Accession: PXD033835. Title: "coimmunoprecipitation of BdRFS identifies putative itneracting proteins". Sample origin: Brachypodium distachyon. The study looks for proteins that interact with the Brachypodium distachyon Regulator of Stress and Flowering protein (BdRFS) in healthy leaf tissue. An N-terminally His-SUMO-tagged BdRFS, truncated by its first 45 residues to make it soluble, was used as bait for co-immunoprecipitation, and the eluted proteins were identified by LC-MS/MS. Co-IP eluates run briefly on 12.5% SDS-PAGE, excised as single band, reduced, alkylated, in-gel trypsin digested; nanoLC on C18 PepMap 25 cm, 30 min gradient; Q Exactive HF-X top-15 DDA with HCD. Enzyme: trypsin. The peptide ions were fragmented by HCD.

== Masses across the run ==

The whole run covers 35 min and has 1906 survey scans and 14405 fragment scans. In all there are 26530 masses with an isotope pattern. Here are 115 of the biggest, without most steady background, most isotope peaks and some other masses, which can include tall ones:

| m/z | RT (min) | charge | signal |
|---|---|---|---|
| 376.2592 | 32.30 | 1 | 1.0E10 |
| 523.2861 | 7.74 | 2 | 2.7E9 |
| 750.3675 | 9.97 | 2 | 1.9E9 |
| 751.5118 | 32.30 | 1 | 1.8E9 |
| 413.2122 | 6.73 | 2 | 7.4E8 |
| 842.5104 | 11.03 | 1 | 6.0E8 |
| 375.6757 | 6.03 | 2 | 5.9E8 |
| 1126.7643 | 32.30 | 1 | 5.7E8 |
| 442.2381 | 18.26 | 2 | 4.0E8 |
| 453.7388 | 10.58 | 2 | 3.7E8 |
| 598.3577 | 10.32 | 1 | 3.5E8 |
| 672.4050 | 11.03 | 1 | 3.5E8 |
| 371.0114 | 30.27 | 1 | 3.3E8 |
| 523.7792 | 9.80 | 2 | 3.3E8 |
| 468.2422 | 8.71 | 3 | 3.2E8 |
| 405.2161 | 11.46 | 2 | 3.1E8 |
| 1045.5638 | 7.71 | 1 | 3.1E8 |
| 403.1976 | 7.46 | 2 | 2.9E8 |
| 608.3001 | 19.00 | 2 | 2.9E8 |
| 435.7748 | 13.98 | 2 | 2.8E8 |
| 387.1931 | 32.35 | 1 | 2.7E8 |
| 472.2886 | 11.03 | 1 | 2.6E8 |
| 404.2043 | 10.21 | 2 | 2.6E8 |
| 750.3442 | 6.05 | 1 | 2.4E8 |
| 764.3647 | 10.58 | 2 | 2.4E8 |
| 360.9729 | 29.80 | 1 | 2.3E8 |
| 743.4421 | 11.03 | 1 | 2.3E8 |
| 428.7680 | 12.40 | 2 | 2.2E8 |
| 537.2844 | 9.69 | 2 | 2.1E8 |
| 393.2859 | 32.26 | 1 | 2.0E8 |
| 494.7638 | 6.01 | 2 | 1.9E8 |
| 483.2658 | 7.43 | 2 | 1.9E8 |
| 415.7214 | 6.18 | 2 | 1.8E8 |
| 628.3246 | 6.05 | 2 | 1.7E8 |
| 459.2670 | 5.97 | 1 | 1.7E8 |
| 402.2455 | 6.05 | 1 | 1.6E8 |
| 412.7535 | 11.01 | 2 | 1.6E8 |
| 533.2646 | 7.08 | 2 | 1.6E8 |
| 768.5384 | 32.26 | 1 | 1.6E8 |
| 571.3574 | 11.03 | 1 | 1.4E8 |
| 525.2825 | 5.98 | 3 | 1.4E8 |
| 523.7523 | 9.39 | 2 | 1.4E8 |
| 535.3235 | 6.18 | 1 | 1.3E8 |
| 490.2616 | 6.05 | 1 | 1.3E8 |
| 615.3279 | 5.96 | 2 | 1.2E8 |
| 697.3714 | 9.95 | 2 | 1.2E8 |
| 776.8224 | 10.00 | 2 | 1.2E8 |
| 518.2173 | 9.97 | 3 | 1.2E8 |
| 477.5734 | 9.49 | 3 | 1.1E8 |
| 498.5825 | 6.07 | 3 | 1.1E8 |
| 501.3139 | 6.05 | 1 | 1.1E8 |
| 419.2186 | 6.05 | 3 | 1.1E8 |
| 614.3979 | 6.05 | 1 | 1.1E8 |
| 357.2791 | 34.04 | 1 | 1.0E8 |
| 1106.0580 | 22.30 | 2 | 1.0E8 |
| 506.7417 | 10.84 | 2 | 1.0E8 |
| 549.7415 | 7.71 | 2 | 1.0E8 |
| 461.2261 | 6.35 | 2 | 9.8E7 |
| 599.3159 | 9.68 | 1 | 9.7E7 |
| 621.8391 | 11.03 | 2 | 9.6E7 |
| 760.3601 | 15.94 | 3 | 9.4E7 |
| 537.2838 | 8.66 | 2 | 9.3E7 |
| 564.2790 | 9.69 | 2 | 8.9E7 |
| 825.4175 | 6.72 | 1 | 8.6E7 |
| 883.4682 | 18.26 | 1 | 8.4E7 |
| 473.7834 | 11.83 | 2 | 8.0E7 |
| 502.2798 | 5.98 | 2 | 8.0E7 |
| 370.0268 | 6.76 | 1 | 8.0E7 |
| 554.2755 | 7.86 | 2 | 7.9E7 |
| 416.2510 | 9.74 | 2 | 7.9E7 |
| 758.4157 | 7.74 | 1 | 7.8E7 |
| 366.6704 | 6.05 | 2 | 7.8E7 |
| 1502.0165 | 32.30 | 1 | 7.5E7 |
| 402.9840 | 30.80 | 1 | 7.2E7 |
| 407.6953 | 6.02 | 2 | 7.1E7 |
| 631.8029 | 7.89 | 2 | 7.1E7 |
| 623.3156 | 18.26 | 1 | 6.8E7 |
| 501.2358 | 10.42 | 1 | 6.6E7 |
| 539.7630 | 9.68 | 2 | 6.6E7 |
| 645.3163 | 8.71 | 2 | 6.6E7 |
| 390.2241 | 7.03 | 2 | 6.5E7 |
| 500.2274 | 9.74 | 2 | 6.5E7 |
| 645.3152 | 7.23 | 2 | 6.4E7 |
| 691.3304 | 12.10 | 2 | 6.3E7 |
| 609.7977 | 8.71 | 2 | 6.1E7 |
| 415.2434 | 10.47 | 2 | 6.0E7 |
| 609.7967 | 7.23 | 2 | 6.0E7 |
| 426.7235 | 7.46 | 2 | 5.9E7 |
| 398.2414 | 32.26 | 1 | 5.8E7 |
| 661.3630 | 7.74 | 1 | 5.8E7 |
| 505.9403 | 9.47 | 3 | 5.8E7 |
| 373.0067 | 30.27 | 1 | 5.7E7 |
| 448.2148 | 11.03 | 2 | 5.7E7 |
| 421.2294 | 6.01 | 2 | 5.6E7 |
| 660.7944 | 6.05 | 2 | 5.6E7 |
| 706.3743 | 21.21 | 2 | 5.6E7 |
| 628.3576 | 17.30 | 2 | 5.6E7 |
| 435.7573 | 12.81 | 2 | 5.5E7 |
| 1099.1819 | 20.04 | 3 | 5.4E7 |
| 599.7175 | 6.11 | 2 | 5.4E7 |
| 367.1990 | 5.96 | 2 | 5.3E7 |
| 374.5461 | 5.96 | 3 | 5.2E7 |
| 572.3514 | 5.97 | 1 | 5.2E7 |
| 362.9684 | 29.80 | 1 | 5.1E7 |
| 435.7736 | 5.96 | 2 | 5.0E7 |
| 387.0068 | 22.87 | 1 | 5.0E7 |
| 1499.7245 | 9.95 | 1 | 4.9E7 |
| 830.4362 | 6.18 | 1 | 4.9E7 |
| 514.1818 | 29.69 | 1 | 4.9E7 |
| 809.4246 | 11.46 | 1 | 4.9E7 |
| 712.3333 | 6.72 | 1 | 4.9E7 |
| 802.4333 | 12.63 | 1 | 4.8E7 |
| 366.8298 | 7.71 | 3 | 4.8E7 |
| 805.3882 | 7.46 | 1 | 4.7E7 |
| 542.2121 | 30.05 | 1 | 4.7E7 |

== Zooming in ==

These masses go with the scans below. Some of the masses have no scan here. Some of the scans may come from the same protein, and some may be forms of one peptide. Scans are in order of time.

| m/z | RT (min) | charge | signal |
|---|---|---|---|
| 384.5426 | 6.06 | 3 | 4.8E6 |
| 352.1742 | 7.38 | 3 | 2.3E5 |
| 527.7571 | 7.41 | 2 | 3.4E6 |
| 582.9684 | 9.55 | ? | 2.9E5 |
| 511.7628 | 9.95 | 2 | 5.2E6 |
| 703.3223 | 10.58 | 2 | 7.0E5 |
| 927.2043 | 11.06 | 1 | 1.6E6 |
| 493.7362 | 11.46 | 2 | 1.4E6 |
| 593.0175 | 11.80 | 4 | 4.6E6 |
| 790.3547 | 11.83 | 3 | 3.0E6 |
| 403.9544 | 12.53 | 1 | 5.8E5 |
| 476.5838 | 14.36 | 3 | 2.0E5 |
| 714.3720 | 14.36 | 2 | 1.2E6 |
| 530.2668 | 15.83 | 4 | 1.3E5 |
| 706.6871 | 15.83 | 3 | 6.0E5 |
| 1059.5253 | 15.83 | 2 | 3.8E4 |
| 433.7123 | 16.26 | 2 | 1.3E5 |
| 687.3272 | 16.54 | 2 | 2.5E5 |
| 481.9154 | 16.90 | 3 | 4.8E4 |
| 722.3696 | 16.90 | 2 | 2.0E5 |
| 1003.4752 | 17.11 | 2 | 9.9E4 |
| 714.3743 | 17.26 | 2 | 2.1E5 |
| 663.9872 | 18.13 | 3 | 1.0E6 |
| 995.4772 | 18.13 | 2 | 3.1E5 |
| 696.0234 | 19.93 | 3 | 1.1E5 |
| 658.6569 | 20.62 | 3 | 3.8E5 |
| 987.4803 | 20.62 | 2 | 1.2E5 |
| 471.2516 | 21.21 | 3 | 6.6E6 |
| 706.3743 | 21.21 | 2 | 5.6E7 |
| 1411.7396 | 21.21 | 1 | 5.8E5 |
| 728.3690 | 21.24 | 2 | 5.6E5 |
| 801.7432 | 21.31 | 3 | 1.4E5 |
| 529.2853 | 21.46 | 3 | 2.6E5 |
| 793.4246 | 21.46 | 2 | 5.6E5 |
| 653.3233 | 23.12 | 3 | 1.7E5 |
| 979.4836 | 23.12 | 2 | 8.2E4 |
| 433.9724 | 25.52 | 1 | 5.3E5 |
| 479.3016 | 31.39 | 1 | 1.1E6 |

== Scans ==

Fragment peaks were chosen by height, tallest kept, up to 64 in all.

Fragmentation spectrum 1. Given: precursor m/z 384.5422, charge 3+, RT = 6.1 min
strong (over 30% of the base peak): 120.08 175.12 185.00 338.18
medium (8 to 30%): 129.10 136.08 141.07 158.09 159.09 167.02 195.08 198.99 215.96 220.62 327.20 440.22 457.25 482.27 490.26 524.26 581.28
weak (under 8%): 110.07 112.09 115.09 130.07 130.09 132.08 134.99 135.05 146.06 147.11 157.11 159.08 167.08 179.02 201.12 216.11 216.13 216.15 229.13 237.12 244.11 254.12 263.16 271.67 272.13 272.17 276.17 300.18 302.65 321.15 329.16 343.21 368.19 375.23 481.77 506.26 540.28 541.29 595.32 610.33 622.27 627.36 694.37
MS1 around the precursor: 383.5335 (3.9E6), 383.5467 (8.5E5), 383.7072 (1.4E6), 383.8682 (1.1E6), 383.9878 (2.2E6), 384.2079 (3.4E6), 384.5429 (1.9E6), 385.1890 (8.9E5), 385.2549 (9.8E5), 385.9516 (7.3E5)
Peptide candidates:
- KRGDLGWYR at M+1 (99%)
Protein: Uncharacterized protein (LOC100827723, I1IQE0)
Fragment annotation:
y1 175.12
y2 338.18
y3 524.26
y4 581.28
y5 694.37
b4 457.25
b4^2+ 229.13
b6 627.36
y1-18 157.11
y1-17 158.09
y2-17 321.15
y3-17^2+ 254.12
b4-17 440.22
b4-17^2+ 220.62
b6-17 610.33
RGD internal 329.16
immonium R-17 112.09
immonium Y 136.08
immonium W 159.09

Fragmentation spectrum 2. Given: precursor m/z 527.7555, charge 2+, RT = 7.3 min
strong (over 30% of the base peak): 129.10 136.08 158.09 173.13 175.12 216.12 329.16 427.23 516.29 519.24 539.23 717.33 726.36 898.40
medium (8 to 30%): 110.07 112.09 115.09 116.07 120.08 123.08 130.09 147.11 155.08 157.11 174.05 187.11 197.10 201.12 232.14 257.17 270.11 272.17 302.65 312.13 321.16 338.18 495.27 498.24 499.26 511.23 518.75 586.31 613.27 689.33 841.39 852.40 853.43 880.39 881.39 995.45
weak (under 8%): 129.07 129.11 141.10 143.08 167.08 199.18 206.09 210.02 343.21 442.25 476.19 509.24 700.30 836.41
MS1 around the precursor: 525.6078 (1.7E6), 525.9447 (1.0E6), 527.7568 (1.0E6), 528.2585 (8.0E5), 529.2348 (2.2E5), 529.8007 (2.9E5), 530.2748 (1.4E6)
Peptide candidates:
- RGDLGW[+31.9898]YR (90%)
Protein: Uncharacterized protein (LOC100827723, I1IQE0)
Fragment annotation:
y1 175.12
y2 338.18
y4 613.27
y5 726.36
y6 841.39
y7 898.40
b3 329.16
b4 442.25
b5 499.26
b6 717.33
b7 880.39
y1-18 157.11
y1-17 158.09
y2-17 321.16
y3-17 539.23
y7-17 881.39
b2-17 197.10
b3-17 312.13
b6-17 700.30
a1 129.11
a7 852.40
p-18^2+ 518.75
p-17^2+ 519.24
immonium R-17 112.09
immonium Y 136.08

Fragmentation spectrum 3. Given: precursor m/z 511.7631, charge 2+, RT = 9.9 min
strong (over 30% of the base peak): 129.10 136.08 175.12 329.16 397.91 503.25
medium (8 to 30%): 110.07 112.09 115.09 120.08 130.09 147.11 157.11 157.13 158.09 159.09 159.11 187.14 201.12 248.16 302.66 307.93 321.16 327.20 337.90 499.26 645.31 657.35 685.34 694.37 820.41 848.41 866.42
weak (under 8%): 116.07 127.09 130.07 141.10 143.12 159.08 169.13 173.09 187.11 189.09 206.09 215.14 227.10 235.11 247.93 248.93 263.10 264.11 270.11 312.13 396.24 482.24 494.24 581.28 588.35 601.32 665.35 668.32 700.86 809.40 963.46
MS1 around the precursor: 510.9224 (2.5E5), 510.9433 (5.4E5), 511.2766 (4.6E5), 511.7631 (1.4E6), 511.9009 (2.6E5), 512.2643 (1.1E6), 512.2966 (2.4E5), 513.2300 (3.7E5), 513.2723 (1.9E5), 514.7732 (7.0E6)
Relative to scan 2, the neutral mass is about 31.98 Da lighter. Shared peaks include that scan's b3, b5 and y1. Shifted by that mass: that scan's b6 to 685.34, b7 to 848.41, y4 to 581.28, y5 to 694.37, y6 to 809.40.
Peptide candidates:
- RGDLGWYR (99%)
Protein: Uncharacterized protein (LOC100827723, I1IQE0)
Fragment annotation:
y1 175.12
y4 581.28
y5 694.37
y6 809.40
y7 866.42
b3 329.16
b5 499.26
b6 685.34
b7 848.41
y1-18 157.11
y1-17 158.09
y2-17 321.16
b3-17 312.13
b5-17 482.24
b6-17 668.32
a6 657.35
a7 820.41
p-17^2+ 503.25
immonium R-17 112.09
immonium Y 136.08
immonium W 159.09

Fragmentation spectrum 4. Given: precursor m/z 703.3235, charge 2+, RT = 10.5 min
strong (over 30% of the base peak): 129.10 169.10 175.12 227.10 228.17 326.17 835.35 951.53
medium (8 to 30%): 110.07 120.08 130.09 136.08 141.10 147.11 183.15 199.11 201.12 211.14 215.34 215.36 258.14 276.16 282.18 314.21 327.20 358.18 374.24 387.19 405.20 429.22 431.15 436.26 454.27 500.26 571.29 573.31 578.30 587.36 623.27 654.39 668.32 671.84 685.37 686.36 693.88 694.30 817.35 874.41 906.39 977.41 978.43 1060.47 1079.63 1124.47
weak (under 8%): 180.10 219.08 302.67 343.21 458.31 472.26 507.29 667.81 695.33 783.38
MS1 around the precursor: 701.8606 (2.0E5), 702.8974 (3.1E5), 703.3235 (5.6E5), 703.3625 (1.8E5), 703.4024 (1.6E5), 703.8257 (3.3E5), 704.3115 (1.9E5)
Peptide candidates:
- APLM[+15.9949]AAPDW[+31.9898]EEK (90%)
Protein: Uncharacterized protein (LOC100827723, I1IQE0)
Fragment annotation:
y1 147.11
y2 276.16
y3 405.20
y4 623.27
y6 835.35
y7 906.39
y8 977.41
y9 1124.47
y11^2+ 667.81
b2 169.10
b3 282.18
b4 429.22
b5 500.26
b6 571.29
b8 783.38
y1-18 129.10
y1-17 130.09
y2-18 258.14
y3-18 387.19
y6-18 817.35
y9-64 1060.47
b5-64 436.26
b6-64 507.29
a2 141.10
a5 472.26
p-18^2+ 694.30
PLM[+15.9949] internal 358.18
PDW[+31.9898] internal 431.15

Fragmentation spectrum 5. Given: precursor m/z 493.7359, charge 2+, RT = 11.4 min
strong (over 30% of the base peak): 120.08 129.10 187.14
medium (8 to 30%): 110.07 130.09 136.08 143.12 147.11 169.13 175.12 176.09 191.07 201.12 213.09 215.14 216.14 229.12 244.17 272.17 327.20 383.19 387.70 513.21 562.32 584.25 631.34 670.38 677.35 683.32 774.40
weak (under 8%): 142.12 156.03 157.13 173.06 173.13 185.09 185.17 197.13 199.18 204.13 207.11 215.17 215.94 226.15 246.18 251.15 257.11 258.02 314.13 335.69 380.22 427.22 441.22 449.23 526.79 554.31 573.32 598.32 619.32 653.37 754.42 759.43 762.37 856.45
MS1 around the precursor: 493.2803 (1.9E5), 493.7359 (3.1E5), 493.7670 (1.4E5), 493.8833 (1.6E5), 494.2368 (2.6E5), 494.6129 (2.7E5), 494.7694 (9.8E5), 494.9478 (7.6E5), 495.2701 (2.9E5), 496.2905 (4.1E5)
Peptide candidates:
- HLDM[+15.9949]AVLDG (75%)
- none of these (25%)
Protein: Uncharacterized protein (LOC100827723, I1IQE0), if the peptide is right
Fragment annotation:
y2 191.07
b2 251.15
b4 513.21
b4^2+ 257.11
b5 584.25
b6 683.32
y2-18 173.06
b6-64 619.32
immonium H 110.07

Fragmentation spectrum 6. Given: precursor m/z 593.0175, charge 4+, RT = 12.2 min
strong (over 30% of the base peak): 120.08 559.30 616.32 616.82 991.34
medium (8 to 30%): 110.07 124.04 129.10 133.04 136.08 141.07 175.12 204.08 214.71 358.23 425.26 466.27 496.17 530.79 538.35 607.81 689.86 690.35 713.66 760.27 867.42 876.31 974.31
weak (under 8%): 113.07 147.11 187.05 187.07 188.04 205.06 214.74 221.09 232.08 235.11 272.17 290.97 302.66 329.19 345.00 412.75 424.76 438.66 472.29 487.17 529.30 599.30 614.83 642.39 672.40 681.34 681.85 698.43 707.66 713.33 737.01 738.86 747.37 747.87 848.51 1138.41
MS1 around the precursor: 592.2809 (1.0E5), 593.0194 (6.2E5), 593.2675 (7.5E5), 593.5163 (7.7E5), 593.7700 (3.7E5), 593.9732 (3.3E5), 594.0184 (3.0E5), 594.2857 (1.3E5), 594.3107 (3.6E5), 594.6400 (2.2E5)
Peptide candidates:
- C[+57.0215]AERDEDDFNGESETAVLRR (99%)
Protein: Uncharacterized protein (LOC100827723, I1IQE0)
Fragment annotation:
y1 175.12
y6^2+ 358.23
y8^2+ 466.27
y9^2+ 530.79
y10^2+ 559.30
y11^2+ 616.32
y12^2+ 689.86
y13^2+ 747.37
y18^3+ 713.33
y19^3+ 737.01
b2 232.08
b7 876.31
b7^2+ 438.66
b8 991.34
b8^2+ 496.17
b9 1138.41
y6-17 698.43
y11-17^2+ 607.81
y12-17^2+ 681.34
y13-17^2+ 738.86
b8-17 974.31
b8-18^2+ 487.17
a1 133.04
a2 204.08
GE internal 187.07
immonium F 120.08
y18^3+ iso1 713.66
y13^2+ iso1 747.87

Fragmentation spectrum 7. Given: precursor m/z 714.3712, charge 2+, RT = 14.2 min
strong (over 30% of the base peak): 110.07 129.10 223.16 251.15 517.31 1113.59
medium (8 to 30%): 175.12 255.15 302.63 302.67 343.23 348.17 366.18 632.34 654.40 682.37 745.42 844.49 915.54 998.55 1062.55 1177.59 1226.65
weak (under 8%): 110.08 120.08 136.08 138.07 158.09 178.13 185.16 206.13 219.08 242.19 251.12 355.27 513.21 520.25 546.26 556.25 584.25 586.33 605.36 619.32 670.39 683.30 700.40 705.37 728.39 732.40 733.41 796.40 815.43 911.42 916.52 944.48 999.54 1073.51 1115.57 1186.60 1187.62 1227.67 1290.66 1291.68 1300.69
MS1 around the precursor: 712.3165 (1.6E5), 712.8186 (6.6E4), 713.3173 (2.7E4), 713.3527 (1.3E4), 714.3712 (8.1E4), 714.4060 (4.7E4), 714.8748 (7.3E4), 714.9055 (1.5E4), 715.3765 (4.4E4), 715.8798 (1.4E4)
Peptide candidates:
- HLDM[+15.9949]AVLDGSVVR (99%)
Protein: Uncharacterized protein (LOC100827723, I1IQE0)
Fragment annotation:
y1 175.12
y5 517.31
y6 632.34
y7 745.42
y8 844.49
y10 1062.55
y11 1177.59
y12 1290.66
b2 251.15
b3 366.18
b4 513.21
b5 584.25
b7 796.40
b8 911.42
y1-17 158.09
y7-17 728.39
y11-64 1113.59
b3-18 348.17
b5-64 520.25
b6-64 619.32
b7-64 732.40
a2 223.16
a5 556.25
p-64^2+ 682.37
p-18^2+ 705.37
M[+15.9949]A internal 219.08
immonium H 110.07

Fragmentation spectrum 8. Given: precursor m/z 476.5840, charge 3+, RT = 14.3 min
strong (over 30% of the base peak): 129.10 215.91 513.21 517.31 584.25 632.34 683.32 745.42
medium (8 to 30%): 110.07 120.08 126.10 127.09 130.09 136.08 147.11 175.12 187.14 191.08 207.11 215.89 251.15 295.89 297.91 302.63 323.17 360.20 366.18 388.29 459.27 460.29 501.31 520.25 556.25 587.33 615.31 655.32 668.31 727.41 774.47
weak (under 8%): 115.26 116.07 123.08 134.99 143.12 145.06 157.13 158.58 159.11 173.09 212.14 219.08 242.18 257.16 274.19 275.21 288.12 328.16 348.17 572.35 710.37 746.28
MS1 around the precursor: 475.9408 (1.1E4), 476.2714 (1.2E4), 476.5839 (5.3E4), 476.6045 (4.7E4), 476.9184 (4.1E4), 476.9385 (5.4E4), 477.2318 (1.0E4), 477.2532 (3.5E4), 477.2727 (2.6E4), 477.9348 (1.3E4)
The same neutral mass as scan 7, in a different charge state and at about the same time. The peaks in common include that scan's b2, b3, b4, b5, y1, y5, y6 and y7.
Peptide candidates:
- HLDM[+15.9949]AVLDGSVVR (99%)
Protein: Uncharacterized protein (LOC100827723, I1IQE0)
Fragment annotation:
y1 175.12
y2 274.19
y4 460.29
y5 517.31
y6 632.34
y7 745.42
b2 251.15
b3 366.18
b4 513.21
b5 584.25
b6 683.32
y2-17 257.16
y6-17 615.31
y7-18 727.41
b3-18 348.17
b5-64 520.25
a5 556.25
a6 655.32
GS internal 145.06
M[+15.9949]A-28 internal 191.08
M[+15.9949]A internal 219.08
immonium H 110.07

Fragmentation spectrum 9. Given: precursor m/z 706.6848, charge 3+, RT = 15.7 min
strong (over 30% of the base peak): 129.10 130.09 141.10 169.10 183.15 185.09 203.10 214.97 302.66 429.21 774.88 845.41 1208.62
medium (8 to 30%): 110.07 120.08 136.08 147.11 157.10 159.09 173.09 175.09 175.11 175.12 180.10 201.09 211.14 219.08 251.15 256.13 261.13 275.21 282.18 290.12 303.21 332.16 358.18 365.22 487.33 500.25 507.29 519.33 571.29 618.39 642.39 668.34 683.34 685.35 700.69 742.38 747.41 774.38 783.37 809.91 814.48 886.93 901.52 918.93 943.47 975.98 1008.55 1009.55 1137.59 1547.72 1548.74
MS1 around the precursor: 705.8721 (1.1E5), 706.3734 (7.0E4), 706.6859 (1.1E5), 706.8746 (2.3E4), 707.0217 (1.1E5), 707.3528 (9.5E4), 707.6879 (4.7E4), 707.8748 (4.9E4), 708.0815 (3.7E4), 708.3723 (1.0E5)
Against scan 4, this peptide measures about 712.40 Da heavier. Recurring here: scan 4's b2, b3, b4, b5, b6, b8 and y1.
Peptide candidates:
- APLM[+15.9949]AAPDWEEKEM[+15.9949]ALRK (85%)
- APLM[+15.9949]AAPDW[+15.9949]EEKEMALRK (15%)
Protein: Uncharacterized protein (LOC100827723, I1IQE0)
Fragment annotation, assuming the first:
y1 147.11
y2 303.21
y4 487.33
y12^2+ 774.38
y13^2+ 809.91
y14^2+ 845.41
y15^2+ 918.93
b2 169.10
b3 282.18
b4 429.21
b5 500.25
b6 571.29
b7 668.34
b8 783.37
y1-18 129.10
y1-17 130.09
y12-64^2+ 742.38
y15-64^2+ 886.93
b4-64 365.22
b6-64 507.29
a2 141.10
p-64^3+ 685.35
p-18^3+ 700.69
M[+15.9949]AA internal 290.12
LM[+15.9949]A internal 332.16
PLM[+15.9949] internal 358.18
immonium W 159.09
y12^2+ iso1 774.88

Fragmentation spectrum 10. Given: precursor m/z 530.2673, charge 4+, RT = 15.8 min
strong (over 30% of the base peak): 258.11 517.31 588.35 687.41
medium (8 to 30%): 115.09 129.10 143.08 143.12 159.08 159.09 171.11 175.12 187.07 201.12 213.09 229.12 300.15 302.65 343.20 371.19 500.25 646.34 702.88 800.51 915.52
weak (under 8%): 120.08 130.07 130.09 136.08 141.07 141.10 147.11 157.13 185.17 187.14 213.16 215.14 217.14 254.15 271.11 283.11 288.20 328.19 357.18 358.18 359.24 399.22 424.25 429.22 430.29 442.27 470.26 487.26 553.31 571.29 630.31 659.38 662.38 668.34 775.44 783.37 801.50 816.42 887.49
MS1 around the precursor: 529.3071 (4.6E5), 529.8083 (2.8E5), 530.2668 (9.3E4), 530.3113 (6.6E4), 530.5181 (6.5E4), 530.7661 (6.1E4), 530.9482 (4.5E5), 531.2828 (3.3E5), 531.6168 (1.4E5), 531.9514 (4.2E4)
Same neutral mass as scan 9, in a different charge state and at about the same time. The peaks in common include that scan's b4, b5, b6, b7, b8 and y1.
Peptide candidates:
- APLM[+15.9949]AAPDWEEKEM[+15.9949]ALRK (90%)
Protein: Uncharacterized protein (LOC100827723, I1IQE0)
Fragment annotation:
y1 147.11
b4 429.22
b5 500.25
b6 571.29
b7 668.34
b8 783.37
y1-18 129.10
y1-17 130.09
a2 141.10
immonium W 159.09
Likely also present: AADLVASAAIR, charge 2, m/z 529.31; its peaks: b2 143.08, y1 175.12, b3 258.11, y2 288.20, y3 359.24, b4 371.19, b5 470.26, y5 517.31, y6 588.35, y7 687.41, y9 915.52

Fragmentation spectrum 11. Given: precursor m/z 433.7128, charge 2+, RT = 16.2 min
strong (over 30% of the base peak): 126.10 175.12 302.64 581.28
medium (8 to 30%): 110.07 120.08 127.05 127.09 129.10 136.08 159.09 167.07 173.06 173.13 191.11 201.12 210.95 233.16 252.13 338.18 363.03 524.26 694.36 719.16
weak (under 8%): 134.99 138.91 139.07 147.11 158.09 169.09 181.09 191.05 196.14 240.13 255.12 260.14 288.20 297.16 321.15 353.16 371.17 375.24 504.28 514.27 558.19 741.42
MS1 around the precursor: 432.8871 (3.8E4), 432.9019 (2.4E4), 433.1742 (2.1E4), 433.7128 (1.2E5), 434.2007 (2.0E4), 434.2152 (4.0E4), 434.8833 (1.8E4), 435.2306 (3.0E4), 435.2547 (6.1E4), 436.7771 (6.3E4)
Relative to scan 3, this peptide measures about 156.10 Da lighter. Recurring here: that scan's y1, y4 and y5. Shifted by that mass: that scan's b3 to 173.06 (b2 here).
Peptide candidates:
- GDLGWYR (90%)
Protein: Uncharacterized protein (LOC100827723, I1IQE0)
Fragment annotation:
y1 175.12
y2 338.18
y3 524.26
y4 581.28
y5 694.36
b2 173.06
y1-17 158.09
y2-17 321.15
immonium Y 136.08
immonium W 159.09

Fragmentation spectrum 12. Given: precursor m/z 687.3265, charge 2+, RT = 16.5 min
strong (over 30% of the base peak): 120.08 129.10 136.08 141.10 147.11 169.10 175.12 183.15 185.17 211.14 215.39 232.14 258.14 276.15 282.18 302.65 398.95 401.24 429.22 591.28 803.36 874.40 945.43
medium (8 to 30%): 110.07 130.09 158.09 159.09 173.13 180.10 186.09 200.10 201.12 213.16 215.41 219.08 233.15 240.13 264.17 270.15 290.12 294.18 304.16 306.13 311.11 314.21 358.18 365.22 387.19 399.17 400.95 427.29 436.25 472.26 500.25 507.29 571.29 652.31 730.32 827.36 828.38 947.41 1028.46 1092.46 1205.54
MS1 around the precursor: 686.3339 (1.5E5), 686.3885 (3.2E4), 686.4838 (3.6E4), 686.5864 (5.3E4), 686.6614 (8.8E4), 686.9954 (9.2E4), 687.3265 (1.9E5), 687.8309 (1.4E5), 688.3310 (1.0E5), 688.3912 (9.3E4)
Against scan 4, the neutral mass is about 31.99 Da lighter. Shared peaks include that scan's b2, b3, b4, b5, b6, y1 and y2. Shifted by that mass: scan 4's y4 to 591.28, y6 to 803.36, y7 to 874.40, y8 to 945.43, y9 to 1092.46.
Peptide candidates:
- APLM[+15.9949]AAPDWEEK (99%)
Protein: Uncharacterized protein (LOC100827723, I1IQE0)
Fragment annotation:
y1 147.11
y2 276.15
y4 591.28
y6 803.36
y7 874.40
y8 945.43
y9 1092.46
y10 1205.54
b2 169.10
b3 282.18
b4 429.22
b5 500.25
b6 571.29
y1-18 129.10
y1-17 130.09
y2-18 258.14
y3-18 387.19
y9-64 1028.46
b3-18 264.17
b4-64 365.22
b5-64 436.25
b6-64 507.29
a2 141.10
a5 472.26
PL-28 internal 183.15
PL internal 211.14
M[+15.9949]A internal 219.08
AAP internal 240.13
M[+15.9949]AA internal 290.12
PLM[+15.9949] internal 358.18
PDW internal 399.17
immonium W 159.09

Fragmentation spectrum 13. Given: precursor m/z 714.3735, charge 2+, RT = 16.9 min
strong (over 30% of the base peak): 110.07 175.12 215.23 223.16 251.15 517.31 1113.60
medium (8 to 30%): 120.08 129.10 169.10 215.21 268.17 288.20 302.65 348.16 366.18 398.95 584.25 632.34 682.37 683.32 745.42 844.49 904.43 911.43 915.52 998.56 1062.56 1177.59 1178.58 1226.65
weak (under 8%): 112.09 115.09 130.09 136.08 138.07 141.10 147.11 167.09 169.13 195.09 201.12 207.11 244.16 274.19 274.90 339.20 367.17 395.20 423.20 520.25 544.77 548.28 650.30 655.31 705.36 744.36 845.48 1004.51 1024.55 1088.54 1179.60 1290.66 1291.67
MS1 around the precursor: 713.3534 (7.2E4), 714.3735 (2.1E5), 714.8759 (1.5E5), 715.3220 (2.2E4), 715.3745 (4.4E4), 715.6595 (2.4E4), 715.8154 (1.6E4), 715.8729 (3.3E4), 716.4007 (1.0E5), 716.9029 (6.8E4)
Same neutral mass as scan 8, in a different charge state, but 3 min later. Shared peaks include scan 8's b3, b5, b6, y1, y2, y5, y6 and y7.
Peptide candidates:
- HLDM[+15.9949]AVLDGSVVR (99%)
Protein: Uncharacterized protein (LOC100827723, I1IQE0)
Fragment annotation:
y1 175.12
y2 274.19
y5 517.31
y6 632.34
y7 745.42
y8 844.49
y9 915.52
y10 1062.56
y11 1177.59
y12 1290.66
b2 251.15
b3 366.18
b5 584.25
b6 683.32
b8 911.43
y10-64 998.56
y11-64 1113.60
b3-18 348.16
b5-64 520.25
a2 223.16
p-64^2+ 682.37
p-18^2+ 705.36
immonium H 110.07
immonium R-17 112.09
y12 iso1 1291.67

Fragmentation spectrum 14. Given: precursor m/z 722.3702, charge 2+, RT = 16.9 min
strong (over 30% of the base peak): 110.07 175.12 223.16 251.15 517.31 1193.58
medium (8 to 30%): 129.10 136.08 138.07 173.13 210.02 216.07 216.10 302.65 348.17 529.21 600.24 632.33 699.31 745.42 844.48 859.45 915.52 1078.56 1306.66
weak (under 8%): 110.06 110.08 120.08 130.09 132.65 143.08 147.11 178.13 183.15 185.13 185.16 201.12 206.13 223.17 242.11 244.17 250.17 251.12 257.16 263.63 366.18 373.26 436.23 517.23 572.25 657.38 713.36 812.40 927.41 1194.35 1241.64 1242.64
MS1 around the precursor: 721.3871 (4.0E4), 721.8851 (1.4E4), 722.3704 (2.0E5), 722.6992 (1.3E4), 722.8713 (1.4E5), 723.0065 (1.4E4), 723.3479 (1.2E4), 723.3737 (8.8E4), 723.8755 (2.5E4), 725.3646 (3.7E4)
Compared with scan 13, the neutral mass is about 15.99 Da heavier. Shared peaks include scan 13's b2, b3, y1, y5, y6, y7, y8 and y9. Moved by the same mass: that scan's b5 to 600.24, b6 to 699.31, b8 to 927.41, y10 to 1078.56, y11 to 1193.58.
Peptide candidates:
- HLDM[+31.9898]AVLDGSVVR (90%)
Protein: Uncharacterized protein (LOC100827723, I1IQE0)
Fragment annotation:
y1 175.12
y3 373.26
y5 517.31
y6 632.33
y7 745.42
y8 844.48
y9 915.52
y10 1078.56
y11 1193.58
y12 1306.66
b2 251.15
b3 366.18
b4 529.21
b5 600.24
b6 699.31
b7 812.40
b8 927.41
y2-17 257.16
b3-18 348.17
a2 223.16
a5 572.25
p-18^2+ 713.36
immonium H 110.07

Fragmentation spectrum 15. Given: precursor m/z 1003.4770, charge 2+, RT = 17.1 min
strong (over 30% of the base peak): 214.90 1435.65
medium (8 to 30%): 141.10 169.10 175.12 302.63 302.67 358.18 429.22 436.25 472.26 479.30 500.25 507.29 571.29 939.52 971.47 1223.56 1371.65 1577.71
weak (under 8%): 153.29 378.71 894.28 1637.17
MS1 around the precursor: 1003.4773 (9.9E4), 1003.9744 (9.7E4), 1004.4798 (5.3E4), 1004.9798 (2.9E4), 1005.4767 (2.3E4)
Peptide candidates:
- APLM[+15.9949]AAPDW[+31.9898]EEKEMALR (25%)
- APLM[+15.9949]AAPDWEEKEM[+31.9898]ALR (10%)
- none of these (65%)
Protein: Uncharacterized protein (LOC100827723, I1IQE0), if the peptide is right
Fragment annotation, assuming the first:
y1 175.12
y9 1223.56
y11 1435.65
y13 1577.71
b2 169.10
b4 429.22
b5 500.25
b6 571.29
b5-64 436.25
b6-64 507.29
a2 141.10
a5 472.26
p-64^2+ 971.47
PLM[+15.9949] internal 358.18

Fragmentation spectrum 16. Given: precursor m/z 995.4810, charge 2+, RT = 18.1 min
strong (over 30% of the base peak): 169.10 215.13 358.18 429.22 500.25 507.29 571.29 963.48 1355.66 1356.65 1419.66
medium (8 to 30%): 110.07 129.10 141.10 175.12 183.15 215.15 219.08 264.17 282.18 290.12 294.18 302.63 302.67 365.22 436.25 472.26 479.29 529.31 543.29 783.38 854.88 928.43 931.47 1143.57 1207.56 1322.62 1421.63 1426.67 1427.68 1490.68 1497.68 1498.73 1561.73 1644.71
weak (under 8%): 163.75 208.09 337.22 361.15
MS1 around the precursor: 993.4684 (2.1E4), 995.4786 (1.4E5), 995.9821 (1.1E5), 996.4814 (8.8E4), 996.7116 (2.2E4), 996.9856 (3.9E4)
Compared with scan 9, the neutral mass is about 128.09 Da lighter. The peaks in common include that scan's b2, b3, b4, b5, b6 and b8. Shifted by that mass, divided by the ion's charge: that scan's y15^2+ to 854.88 (y14^2+ here).
Peptide candidates:
- APLM[+15.9949]AAPDWEEKEM[+15.9949]ALR (98%)
Protein: Uncharacterized protein (LOC100827723, I1IQE0)
Fragment annotation:
y1 175.12
y9 1207.56
y10 1322.62
y11 1419.66
y12 1490.68
y13 1561.73
y14^2+ 854.88
b2 169.10
b3 282.18
b4 429.22
b5 500.25
b6 571.29
b8 783.38
y9-64 1143.57
y11-64 1355.66
b3-18 264.17
b4-64 365.22
b5-64 436.25
b6-64 507.29
a2 141.10
a5 472.26
a6 543.29
p-64^2+ 963.48
M[+15.9949]A internal 219.08
M[+15.9949]AA internal 290.12
PLM[+15.9949] internal 358.18

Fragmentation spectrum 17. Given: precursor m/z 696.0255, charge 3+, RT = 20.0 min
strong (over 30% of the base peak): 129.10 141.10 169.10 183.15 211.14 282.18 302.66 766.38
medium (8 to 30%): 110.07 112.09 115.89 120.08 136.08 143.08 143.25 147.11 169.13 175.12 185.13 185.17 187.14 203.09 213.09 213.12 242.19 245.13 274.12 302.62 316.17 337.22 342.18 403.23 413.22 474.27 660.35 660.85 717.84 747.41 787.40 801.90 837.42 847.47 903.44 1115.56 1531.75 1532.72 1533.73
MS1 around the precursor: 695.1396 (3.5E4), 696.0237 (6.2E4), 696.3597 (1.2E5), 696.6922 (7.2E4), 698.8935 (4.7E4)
Compared with scan 9, the neutral mass is about 31.98 Da lighter. The peaks in common include that scan's b2, b3 and y1.
Peptide candidates:
- APLMAAPDWEEKEMALRK (90%)
Protein: Uncharacterized protein (LOC100827723, I1IQE0)
Fragment annotation:
y1 147.11
y6 747.41
y10^2+ 660.35
y12 1531.75
y12^2+ 766.38
y13^2+ 801.90
y14^2+ 837.42
b2 169.10
b3 282.18
b4 413.22
y1-18 129.10
a2 141.10
MAA internal 274.12
LMA internal 316.17
immonium R-17 112.09
y10^2+ iso1 660.85

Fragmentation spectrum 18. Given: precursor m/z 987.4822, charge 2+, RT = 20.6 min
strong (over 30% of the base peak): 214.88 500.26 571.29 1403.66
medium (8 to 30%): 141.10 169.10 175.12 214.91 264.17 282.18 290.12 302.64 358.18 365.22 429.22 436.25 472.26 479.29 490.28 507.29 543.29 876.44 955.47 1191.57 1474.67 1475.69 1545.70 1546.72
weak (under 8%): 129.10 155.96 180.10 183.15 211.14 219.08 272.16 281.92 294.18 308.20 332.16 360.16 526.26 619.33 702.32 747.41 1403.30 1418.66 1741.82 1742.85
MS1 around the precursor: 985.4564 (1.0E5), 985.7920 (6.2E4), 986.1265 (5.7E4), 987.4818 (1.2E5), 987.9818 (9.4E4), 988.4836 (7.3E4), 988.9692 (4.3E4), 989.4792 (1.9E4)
Relative to scan 16, this peptide measures about 16.00 Da lighter. Shared peaks include scan 16's b2, b3, b4, b5, b6 and y1. Shifted by that mass: that scan's y9 to 1191.57, y11 to 1403.66, y12 to 1474.67.
Peptide candidates:
- APLM[+15.9949]AAPDWEEKEMALR (99%)
Protein: Uncharacterized protein (LOC100827723, I1IQE0)
Fragment annotation:
y1 175.12
y4 490.28
y5 619.33
y6 747.41
y7 876.44
y9 1191.57
y11 1403.66
y11^2+ 702.32
y12 1474.67
b2 169.10
b3 282.18
b4 429.22
b5 500.26
b6 571.29
b3-18 264.17
b4-64 365.22
b5-64 436.25
b6-64 507.29
a2 141.10
a5 472.26
a6 543.29
p-64^2+ 955.47
PL-28 internal 183.15
PL internal 211.14
M[+15.9949]A internal 219.08
M[+15.9949]AA internal 290.12
LM[+15.9949]A internal 332.16
PLM[+15.9949] internal 358.18

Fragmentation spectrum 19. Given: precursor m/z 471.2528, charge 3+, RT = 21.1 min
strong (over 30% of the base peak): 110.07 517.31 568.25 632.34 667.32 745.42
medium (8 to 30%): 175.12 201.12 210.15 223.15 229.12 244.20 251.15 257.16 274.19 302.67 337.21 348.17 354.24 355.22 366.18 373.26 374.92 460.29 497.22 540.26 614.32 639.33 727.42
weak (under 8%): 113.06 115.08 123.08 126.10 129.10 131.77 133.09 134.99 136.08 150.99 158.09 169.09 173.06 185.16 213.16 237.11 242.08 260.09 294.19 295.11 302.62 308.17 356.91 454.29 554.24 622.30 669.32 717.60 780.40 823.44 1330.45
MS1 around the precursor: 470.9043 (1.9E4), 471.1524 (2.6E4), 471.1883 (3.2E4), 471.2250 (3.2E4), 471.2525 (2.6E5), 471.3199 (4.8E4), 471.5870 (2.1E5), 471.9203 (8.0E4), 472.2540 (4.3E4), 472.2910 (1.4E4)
Against scan 7, this peptide measures about 15.99 Da lighter. Shared peaks include that scan's b2, b3, y1, y5, y6 and y7. Moved by the same mass: scan 7's b4 to 497.22, b5 to 568.25, b7 to 780.40.
Peptide candidates:
- HLDMAVLDGSVVR (99%)
Protein: Uncharacterized protein (LOC100827723, I1IQE0)
Fragment annotation:
y1 175.12
y2 274.19
y3 373.26
y4 460.29
y5 517.31
y6 632.34
y7 745.42
b2 251.15
b3 366.18
b4 497.22
b5 568.25
b6 667.32
b7 780.40
y1-17 158.09
y2-17 257.16
y6-18 614.32
y7-18 727.42
b3-18 348.17
a2 223.15
a5 540.26
a6 639.33
DG internal 173.06
VL-28 internal 185.16
LD-28 internal 201.12
VL internal 213.16
LD internal 229.12
DGS-18 internal 242.08
DGS internal 260.09
immonium H 110.07

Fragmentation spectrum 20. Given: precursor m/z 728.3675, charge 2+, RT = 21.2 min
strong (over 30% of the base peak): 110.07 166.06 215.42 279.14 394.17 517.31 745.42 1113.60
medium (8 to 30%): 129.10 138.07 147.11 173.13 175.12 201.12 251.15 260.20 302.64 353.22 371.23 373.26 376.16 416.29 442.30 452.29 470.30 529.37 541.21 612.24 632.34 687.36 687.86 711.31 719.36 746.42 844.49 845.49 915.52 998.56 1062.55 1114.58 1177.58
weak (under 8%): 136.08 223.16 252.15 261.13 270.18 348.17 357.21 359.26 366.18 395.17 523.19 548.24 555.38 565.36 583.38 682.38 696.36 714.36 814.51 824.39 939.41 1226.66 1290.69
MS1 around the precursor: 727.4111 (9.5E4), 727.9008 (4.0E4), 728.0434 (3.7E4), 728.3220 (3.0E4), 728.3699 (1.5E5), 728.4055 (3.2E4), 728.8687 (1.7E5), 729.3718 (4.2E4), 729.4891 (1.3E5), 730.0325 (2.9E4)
Compared with scan 13, the neutral mass is about 27.99 Da heavier. Recurring here: that scan's y5, y6, y7, y8, y9, y10, y11 and y12. Moved by the same mass: scan 13's b2 to 279.14, b3 to 394.17, b5 to 612.24, b6 to 711.31, b8 to 939.41.
Peptide candidates:
- [+27.9949]-HLDM[+15.9949]AVLDGSVVR (90%)
Protein: Uncharacterized protein (LOC100827723, I1IQE0)
Fragment annotation:
y1 175.12
y3 373.26
y5 517.31
y6 632.34
y7 745.42
y8 844.49
y9 915.52
y10 1062.55
y11 1177.58
y12 1290.69
b1 166.06
b2 279.14
b3 394.17
b4 541.21
b5 612.24
b6 711.31
b7 824.39
b8 939.41
y10-64 998.56
b2-18 261.13
b3-18 376.16
b4-18 523.19
a1 138.07
a2 251.15
a3 366.18
p-64^2+ 696.36
p-18^2+ 719.36
immonium H 110.07

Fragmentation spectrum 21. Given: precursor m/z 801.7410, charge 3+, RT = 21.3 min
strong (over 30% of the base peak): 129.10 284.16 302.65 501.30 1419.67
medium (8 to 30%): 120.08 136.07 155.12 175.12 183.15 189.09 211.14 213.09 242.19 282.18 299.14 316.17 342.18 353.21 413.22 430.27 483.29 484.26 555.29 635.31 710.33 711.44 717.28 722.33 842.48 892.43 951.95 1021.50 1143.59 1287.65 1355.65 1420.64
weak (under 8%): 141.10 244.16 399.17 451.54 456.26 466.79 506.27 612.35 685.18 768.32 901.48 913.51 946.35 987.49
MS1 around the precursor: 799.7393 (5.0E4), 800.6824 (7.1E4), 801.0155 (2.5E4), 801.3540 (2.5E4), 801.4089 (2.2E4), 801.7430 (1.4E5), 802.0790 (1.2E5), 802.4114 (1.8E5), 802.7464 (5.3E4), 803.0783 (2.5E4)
Relative to scan 16, the neutral mass is about 413.25 Da heavier. The peaks in common include that scan's y1 and y11. Shifted by that mass: that scan's b4 to 842.48 (b8 here), b5 to 913.51 (b9 here).
Peptide candidates:
- STIKAPLMAAPDWEEKEM[+15.9949]ALR (99%)
Protein: Uncharacterized protein (LOC100827723, I1IQE0)
Fragment annotation:
y1 175.12
y4 506.27
y5 635.31
y8 1021.50
y11 1419.67
y11^2+ 710.33
y16^2+ 951.95
y17^2+ 987.49
b2 189.09
b4 430.27
b5 501.30
b7 711.44
b8 842.48
b9 913.51
y11-64 1355.65
b3-18 284.16
b5-18 483.29
b10-17^2+ 484.26
APL internal 282.18
LMA internal 316.17
PLM internal 342.18
PDW internal 399.17
APLM internal 413.22

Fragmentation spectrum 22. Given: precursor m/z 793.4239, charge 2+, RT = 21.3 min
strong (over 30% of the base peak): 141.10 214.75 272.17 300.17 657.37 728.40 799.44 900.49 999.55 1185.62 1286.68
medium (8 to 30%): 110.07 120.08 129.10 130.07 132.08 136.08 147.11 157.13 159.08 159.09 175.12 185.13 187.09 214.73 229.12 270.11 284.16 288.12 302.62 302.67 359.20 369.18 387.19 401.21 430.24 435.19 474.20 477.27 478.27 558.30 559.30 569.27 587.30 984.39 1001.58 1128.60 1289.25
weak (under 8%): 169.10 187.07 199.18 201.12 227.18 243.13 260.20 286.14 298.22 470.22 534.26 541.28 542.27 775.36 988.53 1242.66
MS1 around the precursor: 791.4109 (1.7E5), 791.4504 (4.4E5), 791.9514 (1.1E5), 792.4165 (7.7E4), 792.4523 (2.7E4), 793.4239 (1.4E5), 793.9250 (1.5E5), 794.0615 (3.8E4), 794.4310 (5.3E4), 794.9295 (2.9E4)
Peptide candidates:
- LWTGEVTAAVQASPR (99%)
Protein: Uncharacterized protein (LOC100827723, I1IQE0)
Fragment annotation:
y1 175.12
y2 272.17
y3 359.20
y4 430.24
y5 558.30
y6 657.37
y7 728.40
y8 799.44
y9 900.49
y10 999.55
y11 1128.60
y12 1185.62
y13 1286.68
b2 300.17
b3 401.21
y5-17 541.28
b5-18 569.27
TG internal 159.08
GE internal 187.07
VT internal 201.12
EV internal 229.12
TGE-18 internal 270.11
GEV internal 286.14
TGE internal 288.12
TGEV internal 387.19
WTGE internal 474.20
immonium W 159.09

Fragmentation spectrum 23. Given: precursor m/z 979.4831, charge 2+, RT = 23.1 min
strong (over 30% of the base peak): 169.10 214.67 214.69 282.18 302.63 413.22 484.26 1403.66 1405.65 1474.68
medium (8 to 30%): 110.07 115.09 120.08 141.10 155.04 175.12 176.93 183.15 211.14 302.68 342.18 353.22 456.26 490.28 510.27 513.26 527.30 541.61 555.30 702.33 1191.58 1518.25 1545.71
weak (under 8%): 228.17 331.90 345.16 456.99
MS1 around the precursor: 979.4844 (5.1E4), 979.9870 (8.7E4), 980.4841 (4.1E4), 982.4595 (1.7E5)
Compared with scan 18, the neutral mass is about 16.00 Da lighter. Recurring here: that scan's b2, b3, y1, y4, y9, y11, y11^2+ and y12. Moved by the same mass: scan 18's b4 to 413.22, b5 to 484.26, b6 to 555.30.
Peptide candidates:
- APLMAAPDWEEKEMALR (99%)
Protein: Uncharacterized protein (LOC100827723, I1IQE0)
Fragment annotation:
y1 175.12
y4 490.28
y9 1191.58
y11 1403.66
y11^2+ 702.33
y12 1474.68
y13 1545.71
b2 169.10
b3 282.18
b4 413.22
b5 484.26
b6 555.30
a2 141.10
a5 456.26
a6 527.30
PL-28 internal 183.15
PL internal 211.14
PLM internal 342.18

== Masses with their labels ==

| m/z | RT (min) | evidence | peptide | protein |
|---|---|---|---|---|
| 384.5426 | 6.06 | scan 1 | KRGDLGWYR at M+1 | Uncharacterized protein (I1IQE0) |
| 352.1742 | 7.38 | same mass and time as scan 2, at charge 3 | RGDLGW[+31.9898]YR | Uncharacterized protein (I1IQE0) |
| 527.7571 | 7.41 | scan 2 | RGDLGW[+31.9898]YR | Uncharacterized protein (I1IQE0) |
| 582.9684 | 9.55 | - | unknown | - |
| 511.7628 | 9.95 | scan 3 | RGDLGWYR | Uncharacterized protein (I1IQE0) |
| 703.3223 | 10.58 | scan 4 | APLM[+15.9949]AAPDW[+31.9898]EEK | Uncharacterized protein (I1IQE0) |
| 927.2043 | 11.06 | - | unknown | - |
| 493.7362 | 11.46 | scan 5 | HLDM[+15.9949]AVLDG (uncertain) | Uncharacterized protein (I1IQE0), if the peptide is right |
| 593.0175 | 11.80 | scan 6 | C[+57.0215]AERDEDDFNGESETAVLRR | Uncharacterized protein (I1IQE0) |
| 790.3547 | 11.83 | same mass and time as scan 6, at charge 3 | C[+57.0215]AERDEDDFNGESETAVLRR | Uncharacterized protein (I1IQE0) |
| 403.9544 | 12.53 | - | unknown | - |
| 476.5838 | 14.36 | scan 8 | HLDM[+15.9949]AVLDGSVVR | Uncharacterized protein (I1IQE0) |
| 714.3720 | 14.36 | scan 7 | HLDM[+15.9949]AVLDGSVVR | Uncharacterized protein (I1IQE0) |
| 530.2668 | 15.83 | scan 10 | APLM[+15.9949]AAPDWEEKEM[+15.9949]ALRK | Uncharacterized protein (I1IQE0) |
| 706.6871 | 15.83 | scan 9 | APLM[+15.9949]AAPDWEEKEM[+15.9949]ALRK (site uncertain) | Uncharacterized protein (I1IQE0) |
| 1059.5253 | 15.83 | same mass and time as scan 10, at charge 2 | APLM[+15.9949]AAPDWEEKEM[+15.9949]ALRK | Uncharacterized protein (I1IQE0) |
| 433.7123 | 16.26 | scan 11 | GDLGWYR | Uncharacterized protein (I1IQE0) |
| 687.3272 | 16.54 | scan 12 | APLM[+15.9949]AAPDWEEK | Uncharacterized protein (I1IQE0) |
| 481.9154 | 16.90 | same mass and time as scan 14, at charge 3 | HLDM[+31.9898]AVLDGSVVR | Uncharacterized protein (I1IQE0) |
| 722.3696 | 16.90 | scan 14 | HLDM[+31.9898]AVLDGSVVR | Uncharacterized protein (I1IQE0) |
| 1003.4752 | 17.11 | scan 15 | APLM[+15.9949]AAPDW[+31.9898]EEKEMALR (only a guess) | Uncharacterized protein (I1IQE0), if the peptide is right |
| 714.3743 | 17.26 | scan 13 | HLDM[+15.9949]AVLDGSVVR | Uncharacterized protein (I1IQE0) |
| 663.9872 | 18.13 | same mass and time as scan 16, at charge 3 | APLM[+15.9949]AAPDWEEKEM[+15.9949]ALR | Uncharacterized protein (I1IQE0) |
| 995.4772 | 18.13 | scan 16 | APLM[+15.9949]AAPDWEEKEM[+15.9949]ALR | Uncharacterized protein (I1IQE0) |
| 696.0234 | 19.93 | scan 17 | APLMAAPDWEEKEMALRK | Uncharacterized protein (I1IQE0) |
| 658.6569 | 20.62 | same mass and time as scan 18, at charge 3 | APLM[+15.9949]AAPDWEEKEMALR | Uncharacterized protein (I1IQE0) |
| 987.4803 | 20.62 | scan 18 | APLM[+15.9949]AAPDWEEKEMALR | Uncharacterized protein (I1IQE0) |
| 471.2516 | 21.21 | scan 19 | HLDMAVLDGSVVR | Uncharacterized protein (I1IQE0) |
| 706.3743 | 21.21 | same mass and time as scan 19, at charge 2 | HLDMAVLDGSVVR | Uncharacterized protein (I1IQE0) |
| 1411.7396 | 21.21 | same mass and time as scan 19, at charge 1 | HLDMAVLDGSVVR | Uncharacterized protein (I1IQE0) |
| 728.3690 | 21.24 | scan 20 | [+27.9949]-HLDM[+15.9949]AVLDGSVVR | Uncharacterized protein (I1IQE0) |
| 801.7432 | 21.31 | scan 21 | STIKAPLMAAPDWEEKEM[+15.9949]ALR | Uncharacterized protein (I1IQE0) |
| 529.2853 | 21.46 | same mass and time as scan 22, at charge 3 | LWTGEVTAAVQASPR | Uncharacterized protein (I1IQE0) |
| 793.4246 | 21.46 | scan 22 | LWTGEVTAAVQASPR | Uncharacterized protein (I1IQE0) |
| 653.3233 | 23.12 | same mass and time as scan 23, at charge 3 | APLMAAPDWEEKEMALR | Uncharacterized protein (I1IQE0) |
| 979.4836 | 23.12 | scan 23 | APLMAAPDWEEKEMALR | Uncharacterized protein (I1IQE0) |
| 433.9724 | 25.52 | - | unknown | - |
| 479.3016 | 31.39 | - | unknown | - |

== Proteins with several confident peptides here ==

- Scans 1, 2, 3, 4, 6, 7, 8, 9, 10, 11, 12, 13, 14, 16, 17, 18, 19, 20, 21, 22 and 23: 10 peptides of Uncharacterized protein (LOC100827723, I1IQE0). These scans cover residues 124-143 and 151-208 of its 221 residues. Scans 5 and 15 may belong here too.